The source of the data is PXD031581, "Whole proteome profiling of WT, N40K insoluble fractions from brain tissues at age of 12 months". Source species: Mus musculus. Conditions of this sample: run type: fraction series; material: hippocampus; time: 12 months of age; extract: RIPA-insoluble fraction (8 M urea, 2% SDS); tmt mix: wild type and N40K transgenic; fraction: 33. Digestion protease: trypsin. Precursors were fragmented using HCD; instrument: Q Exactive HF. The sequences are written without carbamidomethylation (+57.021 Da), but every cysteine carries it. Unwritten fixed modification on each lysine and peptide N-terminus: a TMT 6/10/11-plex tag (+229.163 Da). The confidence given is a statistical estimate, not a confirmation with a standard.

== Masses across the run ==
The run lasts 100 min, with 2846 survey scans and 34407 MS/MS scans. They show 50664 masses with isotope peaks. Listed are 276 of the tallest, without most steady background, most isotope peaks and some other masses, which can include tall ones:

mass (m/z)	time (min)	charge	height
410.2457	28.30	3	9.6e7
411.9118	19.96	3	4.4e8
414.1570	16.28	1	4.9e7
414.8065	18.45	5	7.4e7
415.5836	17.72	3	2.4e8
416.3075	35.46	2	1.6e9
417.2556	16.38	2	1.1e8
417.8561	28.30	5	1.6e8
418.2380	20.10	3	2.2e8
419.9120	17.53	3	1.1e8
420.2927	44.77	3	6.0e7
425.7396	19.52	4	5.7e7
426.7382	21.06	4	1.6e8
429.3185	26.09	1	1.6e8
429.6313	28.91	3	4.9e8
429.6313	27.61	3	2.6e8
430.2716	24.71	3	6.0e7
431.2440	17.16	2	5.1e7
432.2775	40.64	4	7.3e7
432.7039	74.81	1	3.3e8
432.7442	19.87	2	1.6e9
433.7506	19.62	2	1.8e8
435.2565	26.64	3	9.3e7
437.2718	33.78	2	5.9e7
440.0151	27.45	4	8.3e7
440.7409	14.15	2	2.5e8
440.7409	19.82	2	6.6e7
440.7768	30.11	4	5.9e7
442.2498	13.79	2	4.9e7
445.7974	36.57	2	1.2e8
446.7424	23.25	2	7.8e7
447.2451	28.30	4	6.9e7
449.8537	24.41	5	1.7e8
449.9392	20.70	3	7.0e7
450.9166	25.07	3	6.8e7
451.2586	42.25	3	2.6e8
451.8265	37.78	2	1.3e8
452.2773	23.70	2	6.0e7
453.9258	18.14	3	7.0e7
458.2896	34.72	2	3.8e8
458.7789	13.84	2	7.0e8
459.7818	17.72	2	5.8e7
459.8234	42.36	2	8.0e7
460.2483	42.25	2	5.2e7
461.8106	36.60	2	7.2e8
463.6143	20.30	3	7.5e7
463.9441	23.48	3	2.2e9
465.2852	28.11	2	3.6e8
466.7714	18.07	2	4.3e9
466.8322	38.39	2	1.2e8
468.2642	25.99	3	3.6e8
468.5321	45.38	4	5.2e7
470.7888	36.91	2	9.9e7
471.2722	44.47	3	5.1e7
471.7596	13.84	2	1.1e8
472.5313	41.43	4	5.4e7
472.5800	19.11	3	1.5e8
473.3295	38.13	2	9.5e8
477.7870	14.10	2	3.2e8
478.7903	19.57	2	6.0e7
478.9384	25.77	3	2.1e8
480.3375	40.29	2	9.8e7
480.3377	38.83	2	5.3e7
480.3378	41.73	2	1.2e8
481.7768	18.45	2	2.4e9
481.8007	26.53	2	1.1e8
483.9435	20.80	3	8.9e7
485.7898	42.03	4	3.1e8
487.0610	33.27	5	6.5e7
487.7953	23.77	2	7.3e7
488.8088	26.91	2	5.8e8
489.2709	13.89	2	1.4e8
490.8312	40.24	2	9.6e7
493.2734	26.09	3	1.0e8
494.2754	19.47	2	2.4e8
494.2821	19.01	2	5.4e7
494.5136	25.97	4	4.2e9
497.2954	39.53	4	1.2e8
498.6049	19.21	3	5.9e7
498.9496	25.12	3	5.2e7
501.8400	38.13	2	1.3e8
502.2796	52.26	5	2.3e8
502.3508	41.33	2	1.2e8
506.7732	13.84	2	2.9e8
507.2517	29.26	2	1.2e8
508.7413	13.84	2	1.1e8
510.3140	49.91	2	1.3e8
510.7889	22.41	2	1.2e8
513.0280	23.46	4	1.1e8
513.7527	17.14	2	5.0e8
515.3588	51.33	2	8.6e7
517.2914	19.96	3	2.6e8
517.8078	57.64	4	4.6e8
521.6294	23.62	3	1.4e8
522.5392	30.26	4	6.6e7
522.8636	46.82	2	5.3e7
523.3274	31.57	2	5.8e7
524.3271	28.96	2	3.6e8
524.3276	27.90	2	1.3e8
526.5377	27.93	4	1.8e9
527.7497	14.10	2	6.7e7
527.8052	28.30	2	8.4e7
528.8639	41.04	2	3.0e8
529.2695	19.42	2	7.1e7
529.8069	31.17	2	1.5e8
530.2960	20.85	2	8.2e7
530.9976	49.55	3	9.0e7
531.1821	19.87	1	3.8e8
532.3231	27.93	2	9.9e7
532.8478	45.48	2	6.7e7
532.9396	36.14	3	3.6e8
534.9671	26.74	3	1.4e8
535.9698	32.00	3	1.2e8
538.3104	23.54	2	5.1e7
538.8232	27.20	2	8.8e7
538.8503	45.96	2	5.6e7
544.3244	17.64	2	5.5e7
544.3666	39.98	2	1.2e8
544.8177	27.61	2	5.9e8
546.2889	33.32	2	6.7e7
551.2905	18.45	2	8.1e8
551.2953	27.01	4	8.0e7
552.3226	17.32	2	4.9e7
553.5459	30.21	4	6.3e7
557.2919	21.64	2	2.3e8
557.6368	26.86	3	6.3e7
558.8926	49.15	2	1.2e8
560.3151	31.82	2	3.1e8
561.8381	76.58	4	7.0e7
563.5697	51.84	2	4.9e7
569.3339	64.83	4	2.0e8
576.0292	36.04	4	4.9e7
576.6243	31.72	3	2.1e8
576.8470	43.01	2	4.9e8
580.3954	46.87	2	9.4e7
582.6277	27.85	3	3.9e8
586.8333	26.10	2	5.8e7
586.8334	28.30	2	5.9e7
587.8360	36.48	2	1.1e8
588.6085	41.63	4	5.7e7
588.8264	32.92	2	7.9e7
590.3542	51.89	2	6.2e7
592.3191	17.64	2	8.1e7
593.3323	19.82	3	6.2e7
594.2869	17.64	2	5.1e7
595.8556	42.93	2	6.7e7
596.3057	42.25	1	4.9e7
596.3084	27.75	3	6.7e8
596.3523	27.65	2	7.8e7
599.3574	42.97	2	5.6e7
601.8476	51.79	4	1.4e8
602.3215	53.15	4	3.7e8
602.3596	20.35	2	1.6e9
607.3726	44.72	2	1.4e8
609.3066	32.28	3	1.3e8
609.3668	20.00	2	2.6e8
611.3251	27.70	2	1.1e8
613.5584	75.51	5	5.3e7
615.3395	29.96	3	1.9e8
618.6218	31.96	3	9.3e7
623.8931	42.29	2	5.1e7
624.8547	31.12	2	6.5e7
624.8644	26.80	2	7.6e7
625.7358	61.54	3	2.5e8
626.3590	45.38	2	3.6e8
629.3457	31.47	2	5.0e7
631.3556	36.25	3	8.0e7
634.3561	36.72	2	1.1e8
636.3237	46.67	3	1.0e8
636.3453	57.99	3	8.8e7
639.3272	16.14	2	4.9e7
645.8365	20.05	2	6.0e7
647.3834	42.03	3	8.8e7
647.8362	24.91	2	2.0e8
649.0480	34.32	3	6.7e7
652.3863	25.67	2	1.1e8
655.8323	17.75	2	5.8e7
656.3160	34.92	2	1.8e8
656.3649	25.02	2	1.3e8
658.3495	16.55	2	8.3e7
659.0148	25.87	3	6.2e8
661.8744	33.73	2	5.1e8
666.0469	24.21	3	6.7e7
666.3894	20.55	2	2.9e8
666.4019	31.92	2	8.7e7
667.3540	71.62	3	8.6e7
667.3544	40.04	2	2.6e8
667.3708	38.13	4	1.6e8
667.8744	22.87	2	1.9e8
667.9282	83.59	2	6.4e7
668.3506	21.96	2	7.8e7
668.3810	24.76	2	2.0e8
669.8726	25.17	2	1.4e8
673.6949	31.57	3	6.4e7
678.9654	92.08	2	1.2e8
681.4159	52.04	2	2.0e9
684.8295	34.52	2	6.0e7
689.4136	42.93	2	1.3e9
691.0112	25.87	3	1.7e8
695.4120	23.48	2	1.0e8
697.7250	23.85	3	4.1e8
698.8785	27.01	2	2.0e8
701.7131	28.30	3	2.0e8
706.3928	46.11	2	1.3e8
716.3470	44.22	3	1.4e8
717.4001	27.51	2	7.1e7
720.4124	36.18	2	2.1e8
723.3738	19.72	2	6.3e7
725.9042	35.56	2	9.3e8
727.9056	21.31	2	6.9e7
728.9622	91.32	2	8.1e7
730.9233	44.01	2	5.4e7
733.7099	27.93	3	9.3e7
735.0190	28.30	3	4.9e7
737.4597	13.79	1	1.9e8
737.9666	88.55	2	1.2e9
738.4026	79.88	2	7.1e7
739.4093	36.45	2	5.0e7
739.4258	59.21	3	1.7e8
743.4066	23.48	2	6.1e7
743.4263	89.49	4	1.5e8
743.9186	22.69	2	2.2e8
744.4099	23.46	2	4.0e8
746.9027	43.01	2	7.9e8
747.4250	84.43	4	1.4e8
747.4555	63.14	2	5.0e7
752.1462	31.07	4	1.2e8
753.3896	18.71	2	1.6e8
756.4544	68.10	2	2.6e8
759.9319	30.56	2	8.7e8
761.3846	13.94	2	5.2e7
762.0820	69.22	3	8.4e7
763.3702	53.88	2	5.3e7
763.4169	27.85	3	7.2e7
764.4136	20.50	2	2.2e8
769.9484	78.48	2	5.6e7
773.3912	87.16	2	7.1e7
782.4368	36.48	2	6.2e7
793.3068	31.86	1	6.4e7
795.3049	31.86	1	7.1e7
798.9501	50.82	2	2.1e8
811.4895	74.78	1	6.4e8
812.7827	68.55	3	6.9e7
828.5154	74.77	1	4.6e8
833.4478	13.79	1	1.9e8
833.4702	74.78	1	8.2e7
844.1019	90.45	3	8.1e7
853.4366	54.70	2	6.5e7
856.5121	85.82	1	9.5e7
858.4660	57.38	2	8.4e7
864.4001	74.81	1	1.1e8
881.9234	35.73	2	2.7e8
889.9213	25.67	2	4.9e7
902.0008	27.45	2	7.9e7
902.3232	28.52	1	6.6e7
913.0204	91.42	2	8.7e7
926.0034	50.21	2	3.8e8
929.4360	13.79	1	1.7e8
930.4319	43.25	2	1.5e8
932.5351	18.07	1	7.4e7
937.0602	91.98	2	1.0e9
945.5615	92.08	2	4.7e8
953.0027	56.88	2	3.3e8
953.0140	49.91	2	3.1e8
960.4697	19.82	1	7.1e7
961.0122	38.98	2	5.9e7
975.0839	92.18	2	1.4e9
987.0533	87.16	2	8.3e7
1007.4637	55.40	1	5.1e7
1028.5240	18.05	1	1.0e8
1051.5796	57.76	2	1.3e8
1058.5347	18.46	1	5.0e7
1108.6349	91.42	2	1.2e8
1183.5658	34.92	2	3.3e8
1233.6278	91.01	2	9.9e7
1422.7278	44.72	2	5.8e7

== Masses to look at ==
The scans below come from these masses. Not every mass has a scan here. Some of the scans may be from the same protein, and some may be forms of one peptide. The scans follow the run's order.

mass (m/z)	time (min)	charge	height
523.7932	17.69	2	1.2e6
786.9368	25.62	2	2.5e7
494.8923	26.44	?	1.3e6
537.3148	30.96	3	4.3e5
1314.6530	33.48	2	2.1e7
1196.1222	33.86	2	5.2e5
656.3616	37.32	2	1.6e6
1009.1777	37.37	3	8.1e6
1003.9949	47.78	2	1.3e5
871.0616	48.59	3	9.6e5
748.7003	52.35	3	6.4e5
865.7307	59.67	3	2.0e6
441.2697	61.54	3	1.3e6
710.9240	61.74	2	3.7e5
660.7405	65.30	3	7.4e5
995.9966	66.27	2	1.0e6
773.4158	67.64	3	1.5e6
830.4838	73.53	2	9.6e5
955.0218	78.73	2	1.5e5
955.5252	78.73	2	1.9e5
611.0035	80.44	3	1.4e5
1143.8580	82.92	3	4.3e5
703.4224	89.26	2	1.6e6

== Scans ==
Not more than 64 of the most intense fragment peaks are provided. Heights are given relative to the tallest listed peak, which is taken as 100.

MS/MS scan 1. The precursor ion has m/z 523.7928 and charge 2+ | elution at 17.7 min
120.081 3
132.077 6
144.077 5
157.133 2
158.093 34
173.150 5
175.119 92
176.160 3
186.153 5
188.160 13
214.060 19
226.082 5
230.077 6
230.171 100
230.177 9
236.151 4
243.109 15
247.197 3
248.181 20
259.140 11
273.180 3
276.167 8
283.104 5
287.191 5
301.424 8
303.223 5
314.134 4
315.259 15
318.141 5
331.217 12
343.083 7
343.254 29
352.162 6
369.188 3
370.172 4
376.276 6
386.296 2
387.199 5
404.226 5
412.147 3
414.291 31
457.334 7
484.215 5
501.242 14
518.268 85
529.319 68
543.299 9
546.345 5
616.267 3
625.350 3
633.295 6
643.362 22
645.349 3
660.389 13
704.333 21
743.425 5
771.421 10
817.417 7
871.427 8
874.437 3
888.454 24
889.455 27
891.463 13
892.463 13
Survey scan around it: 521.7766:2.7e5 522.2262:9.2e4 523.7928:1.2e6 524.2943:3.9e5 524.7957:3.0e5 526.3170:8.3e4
Assignment: LADNQTR (confidence 0.99)
Protein: NADH dehydrogenase [ubiquinone] iron-sulfur protein 4, mitochondrial (Ndufs4, Q9CXZ1)
Annotated peaks: y1+ = 175.12; y2+ = 276.17; y3+ = 404.23; y4+ = 518.27; y5+ = 633.30; y6+ = 704.33; b1+ = 343.25; b2+ = 414.29; b3+ = 529.32; b4+ = 643.36; b5+ = 771.42; y1-NH3+ = 158.09; y2-NH3+ = 259.14; y3-NH3+ = 387.20; y4-NH3+ = 501.24; y5-NH3+ = 616.27; b4-H2O+ = 625.35; a1+ = 315.26; a2+ = 386.30; a5+ = 743.43; internal DN = 230.08; internal NQ = 243.11; whole tag = 230.17

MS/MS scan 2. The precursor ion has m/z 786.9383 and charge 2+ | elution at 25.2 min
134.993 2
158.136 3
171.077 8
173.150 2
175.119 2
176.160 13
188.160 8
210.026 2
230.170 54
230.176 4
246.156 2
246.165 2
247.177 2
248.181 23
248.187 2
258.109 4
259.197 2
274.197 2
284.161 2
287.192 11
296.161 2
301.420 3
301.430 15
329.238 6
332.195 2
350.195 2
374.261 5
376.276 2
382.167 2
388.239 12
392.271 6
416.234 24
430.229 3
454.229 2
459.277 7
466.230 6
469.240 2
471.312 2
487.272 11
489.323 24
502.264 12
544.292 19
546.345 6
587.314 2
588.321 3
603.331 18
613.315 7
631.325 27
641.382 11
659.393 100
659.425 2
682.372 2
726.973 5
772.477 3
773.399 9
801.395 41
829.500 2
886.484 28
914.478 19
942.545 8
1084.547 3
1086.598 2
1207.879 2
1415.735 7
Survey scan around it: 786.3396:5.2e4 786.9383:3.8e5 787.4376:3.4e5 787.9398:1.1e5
Assignment: GEAGSP(ox)GIP(ox)GP(ox)K (confidence 0.90)
Protein: Collagen alpha-1(III) chain (Col3a1, P08121)
Annotated peaks: y1+ = 376.28; y2+ = 489.32; y3+ = 546.35; y4+ = 659.39; y5+ = 772.48; y6+ = 829.50; y7+ = 942.55; y9+ = 1086.60; b1+ = 287.19; b2+ = 416.23; b3+ = 487.27; b4+ = 544.29; b5+ = 631.33; b7+ = 801.40; b8+ = 914.48; b10+ = 1084.55; y2-H2O+ = 471.31; y4-H2O+ = 641.38; b5-H2O+ = 613.32; a1+ = 259.20; a2+ = 388.24; a3+ = 459.28; a5+ = 603.33; a7+ = 773.40; a8+ = 886.48; internal P(ox)G = 171.08; internal EAG = 258.11; internal P(ox)GI = 284.16; internal P(ox)GIP(ox)G = 454.23; whole tag = 230.17

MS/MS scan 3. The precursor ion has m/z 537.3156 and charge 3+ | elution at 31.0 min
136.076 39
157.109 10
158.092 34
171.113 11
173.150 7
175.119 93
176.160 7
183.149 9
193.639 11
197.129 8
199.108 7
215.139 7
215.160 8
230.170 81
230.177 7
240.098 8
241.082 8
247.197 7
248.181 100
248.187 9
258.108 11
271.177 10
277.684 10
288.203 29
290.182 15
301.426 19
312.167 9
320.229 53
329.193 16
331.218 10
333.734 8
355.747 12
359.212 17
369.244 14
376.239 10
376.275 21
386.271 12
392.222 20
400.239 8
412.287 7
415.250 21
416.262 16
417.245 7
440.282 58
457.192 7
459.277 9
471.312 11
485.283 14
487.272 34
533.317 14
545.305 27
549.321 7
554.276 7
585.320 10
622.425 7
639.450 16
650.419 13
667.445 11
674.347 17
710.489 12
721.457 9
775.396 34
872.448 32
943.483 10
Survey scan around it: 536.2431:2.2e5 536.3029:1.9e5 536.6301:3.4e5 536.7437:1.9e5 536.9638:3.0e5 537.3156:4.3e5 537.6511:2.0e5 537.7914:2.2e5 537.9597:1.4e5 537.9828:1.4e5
Assignment: RAPIAPTEEQLR (confidence 0.99)
Protein: SHC-transforming protein 2 (Shc2, Q8BMC3)
Annotated peaks: y1+ = 175.12; y2+ = 288.20; y3+ = 416.26; y4+ = 545.31; y5+ = 674.35; y6+ = 775.40; y7+ = 872.45; y8+ = 943.48; b1+ = 386.27; b1++ = 193.64; b3++ = 277.68; b4+ = 667.45; b8++ = 533.32; y1-H2O+ = 157.11; y1-NH3+ = 158.09; y2-NH3+ = 271.18; b2-NH3+ = 440.28; b4-NH3+ = 650.42; b5-NH3+ = 721.46; a4+ = 639.45; internal PTEE = 457.19; whole tag = 230.17

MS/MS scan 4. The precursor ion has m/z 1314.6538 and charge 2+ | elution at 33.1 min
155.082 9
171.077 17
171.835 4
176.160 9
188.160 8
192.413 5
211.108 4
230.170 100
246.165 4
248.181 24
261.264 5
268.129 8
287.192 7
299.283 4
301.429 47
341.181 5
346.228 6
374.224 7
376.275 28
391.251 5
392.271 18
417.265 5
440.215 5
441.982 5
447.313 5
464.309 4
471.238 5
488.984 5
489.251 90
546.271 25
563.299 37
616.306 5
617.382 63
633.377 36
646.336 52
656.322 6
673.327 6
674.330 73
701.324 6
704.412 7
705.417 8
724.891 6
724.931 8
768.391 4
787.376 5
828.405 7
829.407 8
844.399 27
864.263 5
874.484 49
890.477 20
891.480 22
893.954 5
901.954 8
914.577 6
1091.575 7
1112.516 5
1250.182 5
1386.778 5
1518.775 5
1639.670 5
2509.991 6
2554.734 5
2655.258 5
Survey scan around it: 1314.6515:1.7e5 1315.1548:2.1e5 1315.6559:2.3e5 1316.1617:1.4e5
Assignment: GSDGQP(ox)GPP(ox)GPP(ox)GTAGFP(ox)GSP(ox)GAK (confidence 0.50); or GSDGQP(ox)GP(ox)P(ox)GPPGTAGFP(ox)GSP(ox)GAK (confidence 0.10); or GSDGQP(ox)GP(ox)PGPP(ox)GTAGFP(ox)GSP(ox)GAK (confidence 0.10)
The site of the modification is ambiguous.
Protein: Collagen alpha-1(III) chain (Col3a1, P08121), if the peptide is right
Annotated peaks for the first candidate: y1+ = 376.28; y2+ = 447.31; y4+ = 617.38; y5+ = 704.41; y7+ = 874.48; b1+ = 287.19; b2+ = 374.22; b3+ = 489.25; b4+ = 546.27; b5+ = 674.33; b6+ = 787.38; b7+ = 844.40; b3-H2O+ = 471.24; b5-H2O+ = 656.32; a2+ = 346.23; a5+ = 646.34; internal GP = 155.08; internal P(ox)G = 171.08; internal PP(ox) = 211.11; internal P(ox)GP = 268.13; internal PP(ox)GTA = 440.22; whole tag = 230.17

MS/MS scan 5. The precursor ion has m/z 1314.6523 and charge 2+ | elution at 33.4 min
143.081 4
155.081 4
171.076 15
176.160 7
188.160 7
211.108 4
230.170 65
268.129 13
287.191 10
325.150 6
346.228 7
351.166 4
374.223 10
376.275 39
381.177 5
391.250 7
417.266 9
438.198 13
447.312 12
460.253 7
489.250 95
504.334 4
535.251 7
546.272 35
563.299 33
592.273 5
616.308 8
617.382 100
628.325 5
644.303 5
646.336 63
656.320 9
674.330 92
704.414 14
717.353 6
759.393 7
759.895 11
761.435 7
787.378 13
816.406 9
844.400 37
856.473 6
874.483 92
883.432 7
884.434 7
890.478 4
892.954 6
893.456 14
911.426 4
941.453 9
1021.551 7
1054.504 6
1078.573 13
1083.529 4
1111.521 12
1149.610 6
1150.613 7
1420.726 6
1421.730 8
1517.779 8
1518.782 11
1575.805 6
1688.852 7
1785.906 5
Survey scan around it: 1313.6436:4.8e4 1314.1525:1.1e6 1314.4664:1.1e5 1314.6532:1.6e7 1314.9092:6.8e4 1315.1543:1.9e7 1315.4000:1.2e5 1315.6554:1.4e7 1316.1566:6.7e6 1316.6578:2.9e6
Assignment: GSDGQP(ox)GPP(ox)GPP(ox)GTAGFP(ox)GSP(ox)GAK (confidence 0.75)
Protein: Collagen alpha-1(III) chain (Col3a1, P08121), if the peptide is right
Annotated peaks: y1+ = 376.28; y2+ = 447.31; y3+ = 504.33; y4+ = 617.38; y5+ = 704.41; y6+ = 761.44; y7+ = 874.48; y8+ = 1021.55; y9+ = 1078.57; y10+ = 1149.61; y13+ = 1420.73; y14+ = 1517.78; y14++ = 759.39; y17++ = 892.95; b1+ = 287.19; b2+ = 374.22; b3+ = 489.25; b4+ = 546.27; b5+ = 674.33; b6+ = 787.38; b7+ = 844.40; b8+ = 941.45; b9+ = 1054.50; b10+ = 1111.52; y7-H2O+ = 856.47; y17-NH3++ = 884.43; b5-H2O+ = 656.32; a2+ = 346.23; a5+ = 646.34; a7+ = 816.41; a10+ = 1083.53; internal P(ox)G-CO = 143.08; internal GP = 155.08; internal P(ox)G = 171.08; internal PP(ox) = 211.11; internal P(ox)GP = 268.13; internal GPP(ox)G = 325.15; internal P(ox)GPP(ox) = 381.18; internal P(ox)GPP(ox)G = 438.20; internal P(ox)GPP(ox)GP = 535.25; whole tag = 230.17; y14++ iso1 = 759.90; y10+ iso1 = 1150.61; y13+ iso1 = 1421.73; y14+ iso1 = 1518.78

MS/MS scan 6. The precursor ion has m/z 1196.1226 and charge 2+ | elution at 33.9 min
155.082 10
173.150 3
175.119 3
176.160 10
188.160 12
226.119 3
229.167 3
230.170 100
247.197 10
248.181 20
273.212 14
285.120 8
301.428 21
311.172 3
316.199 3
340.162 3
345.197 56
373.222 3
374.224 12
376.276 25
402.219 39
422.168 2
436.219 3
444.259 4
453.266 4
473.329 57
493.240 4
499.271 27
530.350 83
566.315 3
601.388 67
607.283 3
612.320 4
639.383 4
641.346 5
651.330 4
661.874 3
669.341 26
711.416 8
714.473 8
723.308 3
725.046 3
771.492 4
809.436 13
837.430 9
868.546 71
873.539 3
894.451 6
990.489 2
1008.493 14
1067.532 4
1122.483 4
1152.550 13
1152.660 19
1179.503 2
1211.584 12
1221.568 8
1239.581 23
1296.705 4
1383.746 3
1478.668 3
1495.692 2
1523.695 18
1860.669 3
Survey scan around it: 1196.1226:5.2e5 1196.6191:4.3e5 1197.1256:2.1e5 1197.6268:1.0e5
Assignment: DGPP(ox)GPAGNSGSP(ox)GNPGIAGPK (confidence 0.75)
Protein: Collagen alpha-1(III) chain (Col3a1, P08121), if the peptide is right
Annotated peaks: y1+ = 376.28; y2+ = 473.33; y3+ = 530.35; y4+ = 601.39; y5+ = 714.47; y6+ = 771.49; y7+ = 868.55; y10+ = 1152.66; y12+ = 1296.71; y13+ = 1383.75; b1+ = 345.20; b2+ = 402.22; b3+ = 499.27; b4+ = 612.32; b5+ = 669.34; b7+ = 837.43; b8+ = 894.45; b9+ = 1008.49; b11+ = 1152.55; b12+ = 1239.58; b15+ = 1523.70; b5-H2O+ = 651.33; b9-H2O+ = 990.49; b12-H2O+ = 1221.57; a2+ = 374.22; a5+ = 641.35; a7+ = 809.44; a12+ = 1211.58; a15+ = 1495.69; internal GP = 155.08; internal GPA = 226.12; internal P(ox)GN = 285.12; internal PAGN = 340.16; internal PP(ox)GPA = 436.22; internal PP(ox)GPAG = 493.24; whole tag = 230.17

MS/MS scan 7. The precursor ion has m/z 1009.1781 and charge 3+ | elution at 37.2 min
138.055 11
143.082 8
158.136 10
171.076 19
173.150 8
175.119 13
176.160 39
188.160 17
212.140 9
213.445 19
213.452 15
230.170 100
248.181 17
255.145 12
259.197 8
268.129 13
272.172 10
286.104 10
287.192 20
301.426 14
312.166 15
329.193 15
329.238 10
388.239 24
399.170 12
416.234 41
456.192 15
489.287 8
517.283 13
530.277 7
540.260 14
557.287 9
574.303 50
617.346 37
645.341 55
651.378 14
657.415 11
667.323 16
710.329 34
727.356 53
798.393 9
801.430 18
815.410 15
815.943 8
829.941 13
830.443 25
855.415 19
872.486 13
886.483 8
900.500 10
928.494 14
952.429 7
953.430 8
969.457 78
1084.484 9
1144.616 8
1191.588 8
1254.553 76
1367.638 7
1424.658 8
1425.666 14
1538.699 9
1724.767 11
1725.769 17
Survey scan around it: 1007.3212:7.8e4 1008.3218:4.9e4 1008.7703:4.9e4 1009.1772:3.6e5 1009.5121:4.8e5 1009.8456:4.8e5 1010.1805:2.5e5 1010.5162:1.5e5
Assignment: none found

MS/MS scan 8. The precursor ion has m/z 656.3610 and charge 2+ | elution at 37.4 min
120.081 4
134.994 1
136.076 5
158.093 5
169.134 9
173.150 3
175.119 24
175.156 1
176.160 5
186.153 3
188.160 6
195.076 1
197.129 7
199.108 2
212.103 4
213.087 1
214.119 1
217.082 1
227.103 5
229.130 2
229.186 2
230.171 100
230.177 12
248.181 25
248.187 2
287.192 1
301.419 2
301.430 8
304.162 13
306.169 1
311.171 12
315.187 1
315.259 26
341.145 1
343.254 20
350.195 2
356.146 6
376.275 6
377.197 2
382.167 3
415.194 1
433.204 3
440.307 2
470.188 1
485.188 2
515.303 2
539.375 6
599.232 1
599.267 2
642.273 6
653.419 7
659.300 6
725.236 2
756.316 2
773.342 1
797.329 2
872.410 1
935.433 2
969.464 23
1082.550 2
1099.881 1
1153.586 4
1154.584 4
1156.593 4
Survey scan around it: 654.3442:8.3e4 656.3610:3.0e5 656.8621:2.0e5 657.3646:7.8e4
Assignment: IPVNPEEER (confidence 0.99)
Protein: RNA-binding protein 34 (Rbm34, Q8C5L7)
Annotated peaks: y1+ = 175.12; y2+ = 304.16; y3+ = 433.20; y5+ = 659.30; y6+ = 773.34; y7+ = 872.41; y8+ = 969.46; b1+ = 343.25; b2+ = 440.31; b3+ = 539.38; b4+ = 653.42; y1-NH3+ = 158.09; y3-H2O+ = 415.19; y5-NH3+ = 642.27; y6-NH3+ = 756.32; a1+ = 315.26; internal PVN = 311.17; internal NPE = 341.15; internal PEE = 356.15; internal NPEE = 470.19; internal PEEE = 485.19; whole tag = 230.17

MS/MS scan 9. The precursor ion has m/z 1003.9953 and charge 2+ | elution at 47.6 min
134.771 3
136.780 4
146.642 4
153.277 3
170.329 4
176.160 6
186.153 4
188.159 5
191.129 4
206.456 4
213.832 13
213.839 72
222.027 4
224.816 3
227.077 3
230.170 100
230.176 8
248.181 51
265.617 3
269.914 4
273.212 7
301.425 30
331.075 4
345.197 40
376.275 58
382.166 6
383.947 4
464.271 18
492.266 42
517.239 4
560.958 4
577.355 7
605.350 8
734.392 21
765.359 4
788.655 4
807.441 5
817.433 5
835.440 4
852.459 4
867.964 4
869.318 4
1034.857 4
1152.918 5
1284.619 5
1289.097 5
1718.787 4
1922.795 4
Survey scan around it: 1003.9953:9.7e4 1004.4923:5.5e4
Assignment: DFIETQM(ox)ENYDK (confidence 0.99)
Protein: Small conductance calcium-activated potassium channel protein 2 (Kcnn2, P58390)
Annotated peaks: y1+ = 376.28; b1+ = 345.20; b2+ = 492.27; b3+ = 605.35; b4+ = 734.39; b5+ = 835.44; b5-H2O+ = 817.43; a2+ = 464.27; a3+ = 577.36; a5+ = 807.44; whole tag = 230.17

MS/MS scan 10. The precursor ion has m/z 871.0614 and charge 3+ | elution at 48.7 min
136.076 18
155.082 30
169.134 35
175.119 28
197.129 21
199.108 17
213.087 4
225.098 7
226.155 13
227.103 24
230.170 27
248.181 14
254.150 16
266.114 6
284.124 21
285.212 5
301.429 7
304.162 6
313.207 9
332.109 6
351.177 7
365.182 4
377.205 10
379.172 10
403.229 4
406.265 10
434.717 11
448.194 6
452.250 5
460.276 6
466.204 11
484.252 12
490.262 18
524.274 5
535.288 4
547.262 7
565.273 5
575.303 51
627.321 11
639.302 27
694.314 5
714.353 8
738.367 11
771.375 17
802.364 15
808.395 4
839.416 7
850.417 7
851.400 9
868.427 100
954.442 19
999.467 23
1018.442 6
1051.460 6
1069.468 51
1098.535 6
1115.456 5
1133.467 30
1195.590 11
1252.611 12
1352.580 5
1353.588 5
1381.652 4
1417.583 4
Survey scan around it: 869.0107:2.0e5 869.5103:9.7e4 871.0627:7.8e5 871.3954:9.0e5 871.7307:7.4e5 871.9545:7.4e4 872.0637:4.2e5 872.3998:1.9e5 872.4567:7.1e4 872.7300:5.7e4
Assignment: M(ox)FDYTDDPEGPVMPGSHSVER (confidence 0.99)
Protein: Nuclear cap-binding protein subunit 1 (Ncbp1, Q3UYV9)
Annotated peaks: y1+ = 175.12; y2+ = 304.16; y3+ = 403.23; y4+ = 490.26; y5+ = 627.32; y6+ = 714.35; y7+ = 771.38; y8+ = 868.43; y8++ = 434.72; y9+ = 999.47; y10+ = 1098.54; y11+ = 1195.59; y12+ = 1252.61; y13+ = 1381.65; b1+ = 377.21; b2+ = 524.27; b3+ = 639.30; b4+ = 802.36; b6+ = 1018.44; b7+ = 1133.47; y8-H2O+ = 850.42; y8-NH3+ = 851.40; b2-CH4SO+ = 460.28; b3-CH4SO+ = 575.30; b4-CH4SO+ = 738.37; b5-CH4SO+ = 839.42; b6-CH4SO+ = 954.44; b7-CH4SO+ = 1069.47; b7-H2O+ = 1115.46; b10-CH4SO+ = 1352.58; internal GP = 155.08; internal PV-CO = 169.13; internal PV = 197.13; internal PE-CO = 199.11; internal DP = 213.09; internal SH = 225.10; internal PE = 227.10; internal GPV = 254.15; internal PEG-H2O = 266.11; internal PEG = 284.12; internal TDD = 332.11; internal PGSH = 379.17; internal PGSHS = 466.20; internal PGSHSV = 565.27; immonium Y = 136.08; whole tag = 230.17; b10-CH4SO+ iso1 = 1353.59

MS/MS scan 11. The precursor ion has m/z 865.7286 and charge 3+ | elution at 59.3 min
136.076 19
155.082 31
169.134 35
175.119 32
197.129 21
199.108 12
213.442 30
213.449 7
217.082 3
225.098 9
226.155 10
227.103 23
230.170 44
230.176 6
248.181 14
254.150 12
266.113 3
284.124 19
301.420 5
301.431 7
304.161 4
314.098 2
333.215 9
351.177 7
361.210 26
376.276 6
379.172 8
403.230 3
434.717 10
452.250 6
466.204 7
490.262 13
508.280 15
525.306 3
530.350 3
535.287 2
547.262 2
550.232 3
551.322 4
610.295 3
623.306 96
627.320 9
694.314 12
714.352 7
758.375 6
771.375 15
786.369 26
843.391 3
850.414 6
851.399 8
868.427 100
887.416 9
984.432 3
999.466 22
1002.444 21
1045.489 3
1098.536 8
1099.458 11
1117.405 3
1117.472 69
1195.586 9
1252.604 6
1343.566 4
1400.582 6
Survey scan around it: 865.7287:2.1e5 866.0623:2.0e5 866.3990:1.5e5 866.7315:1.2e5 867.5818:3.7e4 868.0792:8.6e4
Relative to scan 10, this peptide measures about 16.00 Da lighter. The peaks in common include that scan's y6+, y7+, y8+, y8++, y9+, y10+, y11+ and y12+. Moved by the same mass: scan 10's b1+ to 361.21, b2+ to 508.28, b3+ to 623.31, b4+ to 786.37, b6+ to 1002.44.
Assignment: MFDYTDDPEGPVMPGSHSVER (confidence 0.99)
Protein: Nuclear cap-binding protein subunit 1 (Ncbp1, Q3UYV9)
Annotated peaks: y1+ = 175.12; y2+ = 304.16; y3+ = 403.23; y4+ = 490.26; y5+ = 627.32; y6+ = 714.35; y7+ = 771.38; y8+ = 868.43; y8++ = 434.72; y9+ = 999.47; y10+ = 1098.54; y11+ = 1195.59; y12+ = 1252.60; b1+ = 361.21; b2+ = 508.28; b3+ = 623.31; b4+ = 786.37; b5+ = 887.42; b6+ = 1002.44; b7+ = 1117.47; b9+ = 1343.57; b10+ = 1400.58; y5-NH3+ = 610.30; y8-H2O+ = 850.41; y8-NH3+ = 851.40; b6-H2O+ = 984.43; b7-H2O+ = 1099.46; a1+ = 333.22; a4+ = 758.38; internal GP = 155.08; internal PV-CO = 169.13; internal PV = 197.13; internal PE-CO = 199.11; internal TD = 217.08; internal SH = 225.10; internal PE = 227.10; internal GPV = 254.15; internal PEG-H2O = 266.11; internal PEG = 284.12; internal PGSH = 379.17; internal PGSHS = 466.20; immonium Y = 136.08; whole tag = 230.17

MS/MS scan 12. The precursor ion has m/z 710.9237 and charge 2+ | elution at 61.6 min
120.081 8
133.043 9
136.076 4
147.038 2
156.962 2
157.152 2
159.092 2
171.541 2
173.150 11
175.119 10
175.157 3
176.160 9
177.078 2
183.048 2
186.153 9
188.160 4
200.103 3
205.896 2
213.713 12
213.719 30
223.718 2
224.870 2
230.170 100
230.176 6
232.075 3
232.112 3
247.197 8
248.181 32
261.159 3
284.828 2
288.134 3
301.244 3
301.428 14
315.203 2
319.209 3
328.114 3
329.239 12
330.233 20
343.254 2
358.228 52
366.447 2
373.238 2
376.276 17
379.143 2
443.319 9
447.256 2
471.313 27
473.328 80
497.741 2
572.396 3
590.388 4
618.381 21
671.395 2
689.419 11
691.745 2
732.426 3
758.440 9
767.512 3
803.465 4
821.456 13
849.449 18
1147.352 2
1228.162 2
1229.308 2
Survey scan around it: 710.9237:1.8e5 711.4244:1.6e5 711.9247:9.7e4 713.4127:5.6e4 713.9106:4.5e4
Assignment: QLFACVPK (confidence 0.99)
Protein: Ankyrin repeat and KH domain containing 1 (Ankhd1, E9PUR0)
Annotated peaks: y1+ = 376.28; y2+ = 473.33; y3+ = 572.40; y4+ = 732.43; y5+ = 803.47; b1+ = 358.23; b2+ = 471.31; b3+ = 618.38; b4+ = 689.42; b5+ = 849.45; a1+ = 330.23; a2+ = 443.32; a3+ = 590.39; a5+ = 821.46; internal AC = 232.08; internal LF = 261.16; internal FAC = 379.14; immonium F = 120.08; immonium C(cam) = 133.04; whole tag = 230.17

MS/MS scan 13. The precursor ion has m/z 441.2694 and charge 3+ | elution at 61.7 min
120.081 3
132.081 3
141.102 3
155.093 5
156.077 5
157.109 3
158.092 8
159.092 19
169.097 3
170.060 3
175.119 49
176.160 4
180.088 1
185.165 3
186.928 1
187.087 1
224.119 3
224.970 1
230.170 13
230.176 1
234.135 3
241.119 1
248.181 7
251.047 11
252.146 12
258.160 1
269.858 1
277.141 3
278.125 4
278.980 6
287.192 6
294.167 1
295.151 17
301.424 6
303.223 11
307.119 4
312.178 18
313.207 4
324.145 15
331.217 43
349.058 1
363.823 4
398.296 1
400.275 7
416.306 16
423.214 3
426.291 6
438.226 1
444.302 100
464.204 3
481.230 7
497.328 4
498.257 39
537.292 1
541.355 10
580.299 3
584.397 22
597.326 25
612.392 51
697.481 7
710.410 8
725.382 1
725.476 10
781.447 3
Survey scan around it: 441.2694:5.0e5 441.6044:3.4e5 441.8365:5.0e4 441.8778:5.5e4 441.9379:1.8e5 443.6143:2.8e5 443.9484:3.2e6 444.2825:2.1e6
Assignment: TLPALVWHR (confidence 0.99)
Protein: DENN domain-containing protein 10 (Dennd10, Q9D8N2)
Annotated peaks: y1+ = 175.12; y2+ = 312.18; y3+ = 498.26; y4+ = 597.33; y5+ = 710.41; y6+ = 781.45; b1+ = 331.22; b2+ = 444.30; b3+ = 541.36; b4+ = 612.39; b5+ = 725.48; y1-H2O+ = 157.11; y1-NH3+ = 158.09; y2-H2O+ = 294.17; y2-NH3+ = 295.15; y3-NH3+ = 481.23; y3-NH3++ = 241.12; y4-NH3+ = 580.30; b2-H2O+ = 426.29; a1+ = 303.22; a2+ = 416.31; a4+ = 584.40; a5+ = 697.48; internal PA-CO = 141.10; internal PA = 169.10; internal WH = 324.15; internal VWH = 423.21; immonium W = 159.09; whole tag = 230.17

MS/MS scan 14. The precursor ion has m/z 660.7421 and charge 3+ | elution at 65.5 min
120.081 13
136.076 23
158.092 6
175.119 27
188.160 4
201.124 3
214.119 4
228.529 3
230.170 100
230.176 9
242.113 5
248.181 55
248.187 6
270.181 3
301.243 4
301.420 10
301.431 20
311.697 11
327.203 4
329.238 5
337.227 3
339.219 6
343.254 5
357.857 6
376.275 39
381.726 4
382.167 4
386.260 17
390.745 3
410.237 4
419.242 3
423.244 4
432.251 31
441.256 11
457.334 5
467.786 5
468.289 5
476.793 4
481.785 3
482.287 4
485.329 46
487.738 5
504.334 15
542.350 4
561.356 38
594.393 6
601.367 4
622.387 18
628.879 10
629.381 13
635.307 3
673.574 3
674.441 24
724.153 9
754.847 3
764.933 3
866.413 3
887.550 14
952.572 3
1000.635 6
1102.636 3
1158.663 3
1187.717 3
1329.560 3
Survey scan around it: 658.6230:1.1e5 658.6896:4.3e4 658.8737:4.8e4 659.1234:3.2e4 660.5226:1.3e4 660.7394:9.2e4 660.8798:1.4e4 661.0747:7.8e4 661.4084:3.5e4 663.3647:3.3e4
Assignment: VGVHTGTVLGGVLGQK (confidence 0.99)
Protein: Adenylate cyclase type 3 (Adcy3, Q8VHH7)
Annotated peaks: y1+ = 376.28; y2+ = 504.33; y3+ = 561.36; y4+ = 674.44; y7+ = 887.55; y8+ = 1000.64; b1+ = 329.24; b2+ = 386.26; b3+ = 485.33; b4+ = 622.39; b4++ = 311.70; b7++ = 441.26; b6-H2O++ = 381.73; b7-H2O++ = 432.25; b8-H2O++ = 481.79; a1+ = 301.24; a3+ = 457.33; a4+ = 594.39; internal TV = 201.12; internal GGV = 214.12; internal VLG = 270.18; internal VLGG = 327.20; whole tag = 230.17; b8-H2O++ iso1 = 482.29

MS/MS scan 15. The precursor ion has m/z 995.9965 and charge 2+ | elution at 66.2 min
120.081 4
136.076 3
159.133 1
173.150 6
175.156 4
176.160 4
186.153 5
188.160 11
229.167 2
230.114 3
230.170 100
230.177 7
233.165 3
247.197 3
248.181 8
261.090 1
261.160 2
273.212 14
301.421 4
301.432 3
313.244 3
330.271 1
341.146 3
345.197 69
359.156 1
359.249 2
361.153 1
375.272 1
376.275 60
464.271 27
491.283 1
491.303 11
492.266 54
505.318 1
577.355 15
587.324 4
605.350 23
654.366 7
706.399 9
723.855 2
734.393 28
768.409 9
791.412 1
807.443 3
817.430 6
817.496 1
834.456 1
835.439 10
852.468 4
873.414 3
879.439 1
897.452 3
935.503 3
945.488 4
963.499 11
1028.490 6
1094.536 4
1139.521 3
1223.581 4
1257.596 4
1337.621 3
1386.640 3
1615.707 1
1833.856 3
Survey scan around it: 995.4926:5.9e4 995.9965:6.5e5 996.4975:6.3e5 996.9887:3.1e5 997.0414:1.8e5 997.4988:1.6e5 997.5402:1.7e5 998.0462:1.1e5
Compared with scan 9, the neutral mass is about 16.00 Da lighter. Recurring here: scan 9's b1+, b2+, b3+, b4+, b5+ and y1+.
Assignment: DFIETQMENYDK (confidence 0.99)
Protein: Small conductance calcium-activated potassium channel protein 2 (Kcnn2, P58390)
Annotated peaks: y1+ = 376.28; y2+ = 491.30; y3+ = 654.37; y4+ = 768.41; y5+ = 897.45; y6+ = 1028.49; y8+ = 1257.60; y9+ = 1386.64; b1+ = 345.20; b2+ = 492.27; b3+ = 605.35; b4+ = 734.39; b5+ = 835.44; b6+ = 963.50; b7+ = 1094.54; b8+ = 1223.58; b9+ = 1337.62; b11+ = 1615.71; y1-NH3+ = 359.25; y5-H2O+ = 879.44; y7-NH3+ = 1139.52; b5-H2O+ = 817.43; b6-H2O+ = 945.49; a2+ = 464.27; a3+ = 577.36; a4+ = 706.40; a5+ = 807.44; a6+ = 935.50; internal TQ = 230.11; internal FI-CO = 233.17; internal ME = 261.09; internal FI = 261.16; internal ETQ-H2O = 341.15; internal ETQ = 359.16; internal TQM = 361.15; immonium F = 120.08; immonium Y = 136.08; whole tag = 230.17

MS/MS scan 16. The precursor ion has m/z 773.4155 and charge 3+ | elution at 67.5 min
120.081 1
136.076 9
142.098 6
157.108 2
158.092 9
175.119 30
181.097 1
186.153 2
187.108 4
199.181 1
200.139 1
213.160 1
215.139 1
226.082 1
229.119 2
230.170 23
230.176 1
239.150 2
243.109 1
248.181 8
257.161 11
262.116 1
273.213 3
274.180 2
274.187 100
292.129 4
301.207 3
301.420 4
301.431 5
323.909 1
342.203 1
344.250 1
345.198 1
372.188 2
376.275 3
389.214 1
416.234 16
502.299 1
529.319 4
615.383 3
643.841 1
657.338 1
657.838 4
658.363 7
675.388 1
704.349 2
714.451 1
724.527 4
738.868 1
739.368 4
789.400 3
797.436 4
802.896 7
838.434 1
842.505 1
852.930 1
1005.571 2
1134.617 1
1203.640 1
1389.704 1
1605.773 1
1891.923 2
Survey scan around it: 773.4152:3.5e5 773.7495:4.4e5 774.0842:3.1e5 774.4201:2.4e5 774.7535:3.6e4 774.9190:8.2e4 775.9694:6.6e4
Assignment: ADLERQNQEYQVLLDVR (confidence 0.99)
Protein: Keratin, type I cuticular Ha4 (Krt34, Q9D646) (or a close relative), a common contaminant
Annotated peaks: y1+ = 175.12; y2+ = 274.19; y3+ = 389.21; y4+ = 502.30; y5+ = 615.38; y6+ = 714.45; y7+ = 842.51; y8+ = 1005.57; y9+ = 1134.62; b1+ = 301.21; b2+ = 416.23; b3+ = 529.32; b4+ = 658.36; b9++ = 657.34; b10++ = 738.87; b11++ = 802.90; y1-H2O+ = 157.11; y1-NH3+ = 158.09; y2-NH3+ = 257.16; y3-NH3+ = 372.19; b5-NH3+ = 797.44; a1+ = 273.21; internal VL = 213.16; internal DL = 229.12; internal QN = 243.11; internal YQ = 292.13; internal LLD = 342.20; immonium Y = 136.08; whole tag = 230.17

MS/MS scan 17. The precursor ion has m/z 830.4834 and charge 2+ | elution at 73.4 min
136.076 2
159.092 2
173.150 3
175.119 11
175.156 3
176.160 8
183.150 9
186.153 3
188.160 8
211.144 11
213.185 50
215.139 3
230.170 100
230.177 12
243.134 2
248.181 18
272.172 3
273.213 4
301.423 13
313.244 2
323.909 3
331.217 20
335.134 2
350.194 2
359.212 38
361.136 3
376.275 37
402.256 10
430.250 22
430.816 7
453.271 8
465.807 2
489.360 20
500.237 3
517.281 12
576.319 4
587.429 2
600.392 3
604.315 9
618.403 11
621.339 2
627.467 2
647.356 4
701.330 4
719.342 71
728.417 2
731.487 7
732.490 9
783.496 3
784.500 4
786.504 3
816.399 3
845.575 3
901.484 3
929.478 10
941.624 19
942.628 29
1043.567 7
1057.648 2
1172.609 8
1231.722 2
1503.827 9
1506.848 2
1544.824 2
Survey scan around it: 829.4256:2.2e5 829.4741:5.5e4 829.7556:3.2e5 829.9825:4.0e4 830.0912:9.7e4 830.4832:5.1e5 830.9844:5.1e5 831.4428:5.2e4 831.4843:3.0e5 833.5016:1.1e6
Assignment: EASSDPLLELK (confidence 0.99)
Protein: WD repeat-containing protein 74 (Wdr74, Q8VCG3)
Annotated peaks: y1+ = 376.28; y2+ = 489.36; y3+ = 618.40; y4+ = 731.49; y6+ = 941.62; b1+ = 359.21; b2+ = 430.25; b3+ = 517.28; b4+ = 604.32; b5+ = 719.34; b6+ = 816.40; b7+ = 929.48; y3-H2O+ = 600.39; b5-H2O+ = 701.33; a1+ = 331.22; a2+ = 402.26; a4+ = 576.32; a7+ = 901.48; internal PL-CO = 183.15; internal PL = 211.14; internal LE-CO = 215.14; internal LE = 243.13; internal ASSD = 361.14; internal PLLE = 453.27; whole tag = 230.17

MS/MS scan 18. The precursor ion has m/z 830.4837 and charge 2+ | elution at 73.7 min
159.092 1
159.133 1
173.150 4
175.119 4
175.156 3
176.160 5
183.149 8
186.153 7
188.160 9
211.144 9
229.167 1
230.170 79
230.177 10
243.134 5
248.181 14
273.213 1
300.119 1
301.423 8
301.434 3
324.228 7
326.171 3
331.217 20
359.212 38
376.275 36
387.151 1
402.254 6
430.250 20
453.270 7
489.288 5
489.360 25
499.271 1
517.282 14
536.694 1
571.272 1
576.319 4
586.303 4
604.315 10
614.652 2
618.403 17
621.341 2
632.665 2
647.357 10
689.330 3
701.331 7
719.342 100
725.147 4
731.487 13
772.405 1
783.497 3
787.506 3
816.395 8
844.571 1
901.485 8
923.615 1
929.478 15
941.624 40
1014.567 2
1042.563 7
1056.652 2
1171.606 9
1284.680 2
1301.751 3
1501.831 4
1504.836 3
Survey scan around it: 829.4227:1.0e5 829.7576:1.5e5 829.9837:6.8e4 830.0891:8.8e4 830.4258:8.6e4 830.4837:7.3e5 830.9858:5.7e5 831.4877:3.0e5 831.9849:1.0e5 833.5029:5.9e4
The same precursor as scan 17 and at about the same time. Shared peaks include that scan's b5+, b6+, b7+, y1+, y2+, y3+, y4+ and y6+.
Assignment: EASSDPLLELK (confidence 0.99)
Protein: WD repeat-containing protein 74 (Wdr74, Q8VCG3)
Annotated peaks: y1+ = 376.28; y2+ = 489.36; y3+ = 618.40; y4+ = 731.49; y5+ = 844.57; y6+ = 941.62; y7+ = 1056.65; y10+ = 1301.75; b1+ = 359.21; b2+ = 430.25; b3+ = 517.28; b4+ = 604.32; b5+ = 719.34; b6+ = 816.40; b7+ = 929.48; b8+ = 1042.56; b9+ = 1171.61; b10+ = 1284.68; y6-H2O+ = 923.62; b3-H2O+ = 499.27; b4-H2O+ = 586.30; b5-H2O+ = 701.33; a1+ = 331.22; a2+ = 402.25; a3+ = 489.29; a4+ = 576.32; a7+ = 901.49; a8+ = 1014.57; internal PL-CO = 183.15; internal PL = 211.14; internal LE = 243.13; internal SDP = 300.12; internal PLL = 324.23; internal DPL = 326.17; internal SSDP = 387.15; internal PLLE = 453.27; whole tag = 230.17

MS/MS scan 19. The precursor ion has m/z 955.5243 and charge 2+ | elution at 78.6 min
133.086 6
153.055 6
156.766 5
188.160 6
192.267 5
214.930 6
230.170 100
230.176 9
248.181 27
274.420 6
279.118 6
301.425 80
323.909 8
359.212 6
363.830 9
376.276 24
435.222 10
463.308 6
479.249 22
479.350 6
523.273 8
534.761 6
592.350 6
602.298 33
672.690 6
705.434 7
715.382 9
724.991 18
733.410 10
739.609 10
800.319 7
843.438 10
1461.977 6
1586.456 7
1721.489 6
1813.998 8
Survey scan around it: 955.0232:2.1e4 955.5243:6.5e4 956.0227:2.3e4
Assignment: EQDLQVFDLESK via the M+1 peak (confidence 0.99)
Protein: Zinc finger protein 655 (Znf655, Q9CZP3)
Annotated peaks: y1+ = 376.28; y2+ = 463.31; y3+ = 592.35; y4+ = 705.43; b1+ = 359.21; b3+ = 602.30; b4+ = 715.38; b5+ = 843.44; whole tag = 230.17

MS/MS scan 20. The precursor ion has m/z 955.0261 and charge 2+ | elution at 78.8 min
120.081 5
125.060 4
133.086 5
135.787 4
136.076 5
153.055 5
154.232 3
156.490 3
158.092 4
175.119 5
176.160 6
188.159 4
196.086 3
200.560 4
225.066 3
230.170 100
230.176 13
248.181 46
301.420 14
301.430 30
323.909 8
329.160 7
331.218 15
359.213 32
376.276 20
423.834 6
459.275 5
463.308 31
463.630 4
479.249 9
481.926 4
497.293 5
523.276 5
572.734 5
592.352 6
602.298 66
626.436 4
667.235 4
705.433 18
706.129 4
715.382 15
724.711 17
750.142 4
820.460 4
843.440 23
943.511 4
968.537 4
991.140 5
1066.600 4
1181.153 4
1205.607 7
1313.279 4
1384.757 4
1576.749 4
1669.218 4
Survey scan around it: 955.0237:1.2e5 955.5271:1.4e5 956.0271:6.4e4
Assignment: EQDLQVFDLESK (confidence 0.99)
Protein: Zinc finger protein 655 (Znf655, Q9CZP3)
Annotated peaks: y1+ = 376.28; y2+ = 463.31; y3+ = 592.35; y4+ = 705.43; y5+ = 820.46; y7+ = 1066.60; b1+ = 359.21; b3+ = 602.30; b4+ = 715.38; b5+ = 843.44; a1+ = 331.22; a2+ = 459.28; immonium F = 120.08; whole tag = 230.17

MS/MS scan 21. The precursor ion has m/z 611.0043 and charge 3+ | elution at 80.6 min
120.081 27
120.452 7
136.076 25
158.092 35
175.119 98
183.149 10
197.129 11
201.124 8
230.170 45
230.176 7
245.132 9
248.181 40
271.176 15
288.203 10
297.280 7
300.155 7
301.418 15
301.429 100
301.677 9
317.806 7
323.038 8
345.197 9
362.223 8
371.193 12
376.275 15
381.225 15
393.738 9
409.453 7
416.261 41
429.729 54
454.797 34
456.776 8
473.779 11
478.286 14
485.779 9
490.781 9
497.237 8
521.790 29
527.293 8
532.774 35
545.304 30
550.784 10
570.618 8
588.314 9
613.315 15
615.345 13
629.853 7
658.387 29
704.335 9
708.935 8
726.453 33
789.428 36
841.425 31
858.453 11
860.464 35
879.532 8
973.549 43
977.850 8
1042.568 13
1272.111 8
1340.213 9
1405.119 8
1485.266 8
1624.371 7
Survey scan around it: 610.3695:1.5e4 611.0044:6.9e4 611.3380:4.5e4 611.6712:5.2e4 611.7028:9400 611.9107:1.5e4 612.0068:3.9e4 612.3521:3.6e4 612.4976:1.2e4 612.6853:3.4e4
Assignment: DRELDIAMIEQLR (confidence 0.99)
Protein: Leucine-rich repeat and calponin homology domain-containing protein 1 (Lrch1, P62046)
Annotated peaks: y1+ = 175.12; y2+ = 288.20; y3+ = 416.26; y4+ = 545.30; y5+ = 658.39; y6+ = 789.43; y7+ = 860.46; y8+ = 973.55; b1+ = 345.20; b5+ = 858.45; b5++ = 429.73; b7+ = 1042.57; b7++ = 521.79; y1-NH3+ = 158.09; y2-NH3+ = 271.18; y4-H2O+ = 527.29; b3-NH3+ = 613.32; b5-NH3+ = 841.43; internal MI = 245.13; internal DIA = 300.16; internal IEQ = 371.19; whole tag = 230.17

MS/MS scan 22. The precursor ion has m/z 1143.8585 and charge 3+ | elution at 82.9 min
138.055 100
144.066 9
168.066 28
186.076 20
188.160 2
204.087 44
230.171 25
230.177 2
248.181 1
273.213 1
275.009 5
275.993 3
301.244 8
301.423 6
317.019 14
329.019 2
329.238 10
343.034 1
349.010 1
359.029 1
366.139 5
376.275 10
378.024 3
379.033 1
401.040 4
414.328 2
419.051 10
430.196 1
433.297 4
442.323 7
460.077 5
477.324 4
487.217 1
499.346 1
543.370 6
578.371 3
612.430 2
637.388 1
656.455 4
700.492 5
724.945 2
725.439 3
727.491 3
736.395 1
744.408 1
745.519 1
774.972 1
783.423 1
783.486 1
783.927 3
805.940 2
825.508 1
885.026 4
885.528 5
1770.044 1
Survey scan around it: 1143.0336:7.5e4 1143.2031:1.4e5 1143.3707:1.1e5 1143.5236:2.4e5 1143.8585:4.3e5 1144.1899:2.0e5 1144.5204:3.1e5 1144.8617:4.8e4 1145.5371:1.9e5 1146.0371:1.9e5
Assignment: unidentified

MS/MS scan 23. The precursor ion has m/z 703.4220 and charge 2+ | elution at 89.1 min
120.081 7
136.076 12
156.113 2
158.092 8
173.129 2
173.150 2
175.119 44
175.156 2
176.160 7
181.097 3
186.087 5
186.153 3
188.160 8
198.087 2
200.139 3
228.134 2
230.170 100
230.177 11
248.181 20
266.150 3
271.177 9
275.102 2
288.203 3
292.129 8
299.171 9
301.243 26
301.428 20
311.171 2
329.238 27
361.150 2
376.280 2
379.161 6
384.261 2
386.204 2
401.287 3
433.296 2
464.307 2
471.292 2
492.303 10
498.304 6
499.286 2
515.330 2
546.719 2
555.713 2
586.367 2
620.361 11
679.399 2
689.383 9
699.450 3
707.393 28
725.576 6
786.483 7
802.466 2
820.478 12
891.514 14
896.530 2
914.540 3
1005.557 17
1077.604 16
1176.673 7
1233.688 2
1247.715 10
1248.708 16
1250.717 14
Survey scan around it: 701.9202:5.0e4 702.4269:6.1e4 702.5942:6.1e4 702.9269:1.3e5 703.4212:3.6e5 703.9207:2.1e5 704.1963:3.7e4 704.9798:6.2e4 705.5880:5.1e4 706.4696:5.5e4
Assignment: VYQSLANLIR (confidence 0.99)
Protein: CRK SH3-binding GNRP (Rapgef1, Q3UHC1)
Annotated peaks: y1+ = 175.12; y2+ = 288.20; y3+ = 401.29; y4+ = 515.33; y5+ = 586.37; y6+ = 699.45; y7+ = 786.48; y8+ = 914.54; y9+ = 1077.60; b1+ = 329.24; b2+ = 492.30; b3+ = 620.36; b4+ = 707.39; b5+ = 820.48; b6+ = 891.51; b7+ = 1005.56; y1-NH3+ = 158.09; y2-NH3+ = 271.18; y3-NH3+ = 384.26; y4-NH3+ = 498.30; y8-H2O+ = 896.53; b4-H2O+ = 689.38; b5-H2O+ = 802.47; a1+ = 301.24; a2+ = 464.31; a4+ = 679.40; internal AN = 186.09; internal NL-CO = 200.14; internal NL = 228.13; internal YQ = 292.13; internal LAN = 299.17; internal YQS-H2O = 361.15; internal YQS = 379.16; internal SLAN = 386.20; immonium Y = 136.08; whole tag = 230.17

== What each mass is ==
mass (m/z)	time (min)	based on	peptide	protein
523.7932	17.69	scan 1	LADNQTR	Ndufs4
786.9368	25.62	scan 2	GEAGSP(ox)GIP(ox)GP(ox)K	Col3a1
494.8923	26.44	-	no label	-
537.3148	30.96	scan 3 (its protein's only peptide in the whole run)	RAPIAPTEEQLR	Shc2 (rests on one peptide)
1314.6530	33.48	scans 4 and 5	GSDGQP(ox)GPP(ox)GPP(ox)GTAGFP(ox)GSP(ox)GAK (uncertain)	Col3a1, if the peptide is right
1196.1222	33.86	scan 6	DGPP(ox)GPAGNSGSP(ox)GNPGIAGPK (uncertain)	Col3a1, if the peptide is right
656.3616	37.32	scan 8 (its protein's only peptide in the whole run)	IPVNPEEER	Rbm34 (rests on one peptide)
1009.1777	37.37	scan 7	no label	-
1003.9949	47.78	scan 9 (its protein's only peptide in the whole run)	DFIETQM(ox)ENYDK	Kcnn2 (rests on one peptide)
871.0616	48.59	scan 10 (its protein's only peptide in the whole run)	M(ox)FDYTDDPEGPVMPGSHSVER	Ncbp1 (rests on one peptide)
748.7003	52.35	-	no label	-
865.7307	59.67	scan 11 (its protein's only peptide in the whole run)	MFDYTDDPEGPVMPGSHSVER	Ncbp1 (rests on one peptide)
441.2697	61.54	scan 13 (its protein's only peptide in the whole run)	TLPALVWHR	Dennd10 (rests on one peptide)
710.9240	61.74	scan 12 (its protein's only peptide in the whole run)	QLFACVPK	Ankhd1 (rests on one peptide)
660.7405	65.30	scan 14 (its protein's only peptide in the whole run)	VGVHTGTVLGGVLGQK	Adcy3 (rests on one peptide)
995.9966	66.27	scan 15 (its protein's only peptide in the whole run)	DFIETQMENYDK	Kcnn2 (rests on one peptide)
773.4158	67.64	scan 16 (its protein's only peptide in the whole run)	ADLERQNQEYQVLLDVR	Krt34 (or a close relative), a contaminant (rests on one peptide)
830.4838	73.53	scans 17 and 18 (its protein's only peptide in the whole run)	EASSDPLLELK	Wdr74 (rests on one peptide)
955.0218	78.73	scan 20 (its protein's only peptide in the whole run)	EQDLQVFDLESK	Znf655 (rests on one peptide)
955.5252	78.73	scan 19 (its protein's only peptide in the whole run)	EQDLQVFDLESK via the M+1 peak	Znf655 (rests on one peptide)
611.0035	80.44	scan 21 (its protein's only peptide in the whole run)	DRELDIAMIEQLR	Lrch1 (rests on one peptide)
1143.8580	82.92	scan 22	no label	-
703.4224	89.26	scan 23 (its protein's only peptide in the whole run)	VYQSLANLIR	Rapgef1 (rests on one peptide)